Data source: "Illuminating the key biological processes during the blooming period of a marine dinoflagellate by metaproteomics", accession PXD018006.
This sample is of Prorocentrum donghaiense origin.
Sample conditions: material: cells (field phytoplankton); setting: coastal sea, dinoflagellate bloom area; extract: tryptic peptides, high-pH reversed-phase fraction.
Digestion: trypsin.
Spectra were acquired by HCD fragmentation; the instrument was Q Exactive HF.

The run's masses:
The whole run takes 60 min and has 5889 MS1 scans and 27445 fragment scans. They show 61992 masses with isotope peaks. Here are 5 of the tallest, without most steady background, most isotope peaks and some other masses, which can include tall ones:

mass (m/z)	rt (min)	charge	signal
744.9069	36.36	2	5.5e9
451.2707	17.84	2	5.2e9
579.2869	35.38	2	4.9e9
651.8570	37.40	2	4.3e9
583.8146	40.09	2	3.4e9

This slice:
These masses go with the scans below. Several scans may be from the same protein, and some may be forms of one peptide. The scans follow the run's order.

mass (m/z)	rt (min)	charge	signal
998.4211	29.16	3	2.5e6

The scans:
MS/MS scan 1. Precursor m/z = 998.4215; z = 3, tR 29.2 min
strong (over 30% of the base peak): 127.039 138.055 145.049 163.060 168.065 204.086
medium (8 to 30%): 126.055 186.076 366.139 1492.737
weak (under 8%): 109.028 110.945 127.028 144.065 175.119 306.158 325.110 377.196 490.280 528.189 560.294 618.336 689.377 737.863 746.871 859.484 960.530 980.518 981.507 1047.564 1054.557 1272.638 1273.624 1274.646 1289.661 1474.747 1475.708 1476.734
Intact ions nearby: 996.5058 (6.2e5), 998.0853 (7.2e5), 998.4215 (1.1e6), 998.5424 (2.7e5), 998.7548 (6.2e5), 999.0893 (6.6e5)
Possible peptides:
- QN(HexNAc2Hex8)STGLAQLAMR via the M+1 peak	0.90
What each peak is: 204.086: HexNAc; 138.055: HexNAc fragment; 168.065: HexNAc-2H2O; 1492.737: Y1; 366.139: HexHexNAc; 186.076: HexNAc-H2O; 689.377: y6; 1289.661: Y0; 175.119: y1; 859.484: y8; 528.189: Hex2HexNAc; 144.065: HexNAc fragment; 377.196: y3; 618.336: y5; 746.871: Y1++; 1047.564: y10; 490.280: y4; 960.530: y9; 306.158: y2

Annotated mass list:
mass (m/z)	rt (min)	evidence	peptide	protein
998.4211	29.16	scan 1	QN(HexNAc2Hex8)STGLAQLAMR via the M+1 peak	Uncharacterized protein (A0ABN9RG54)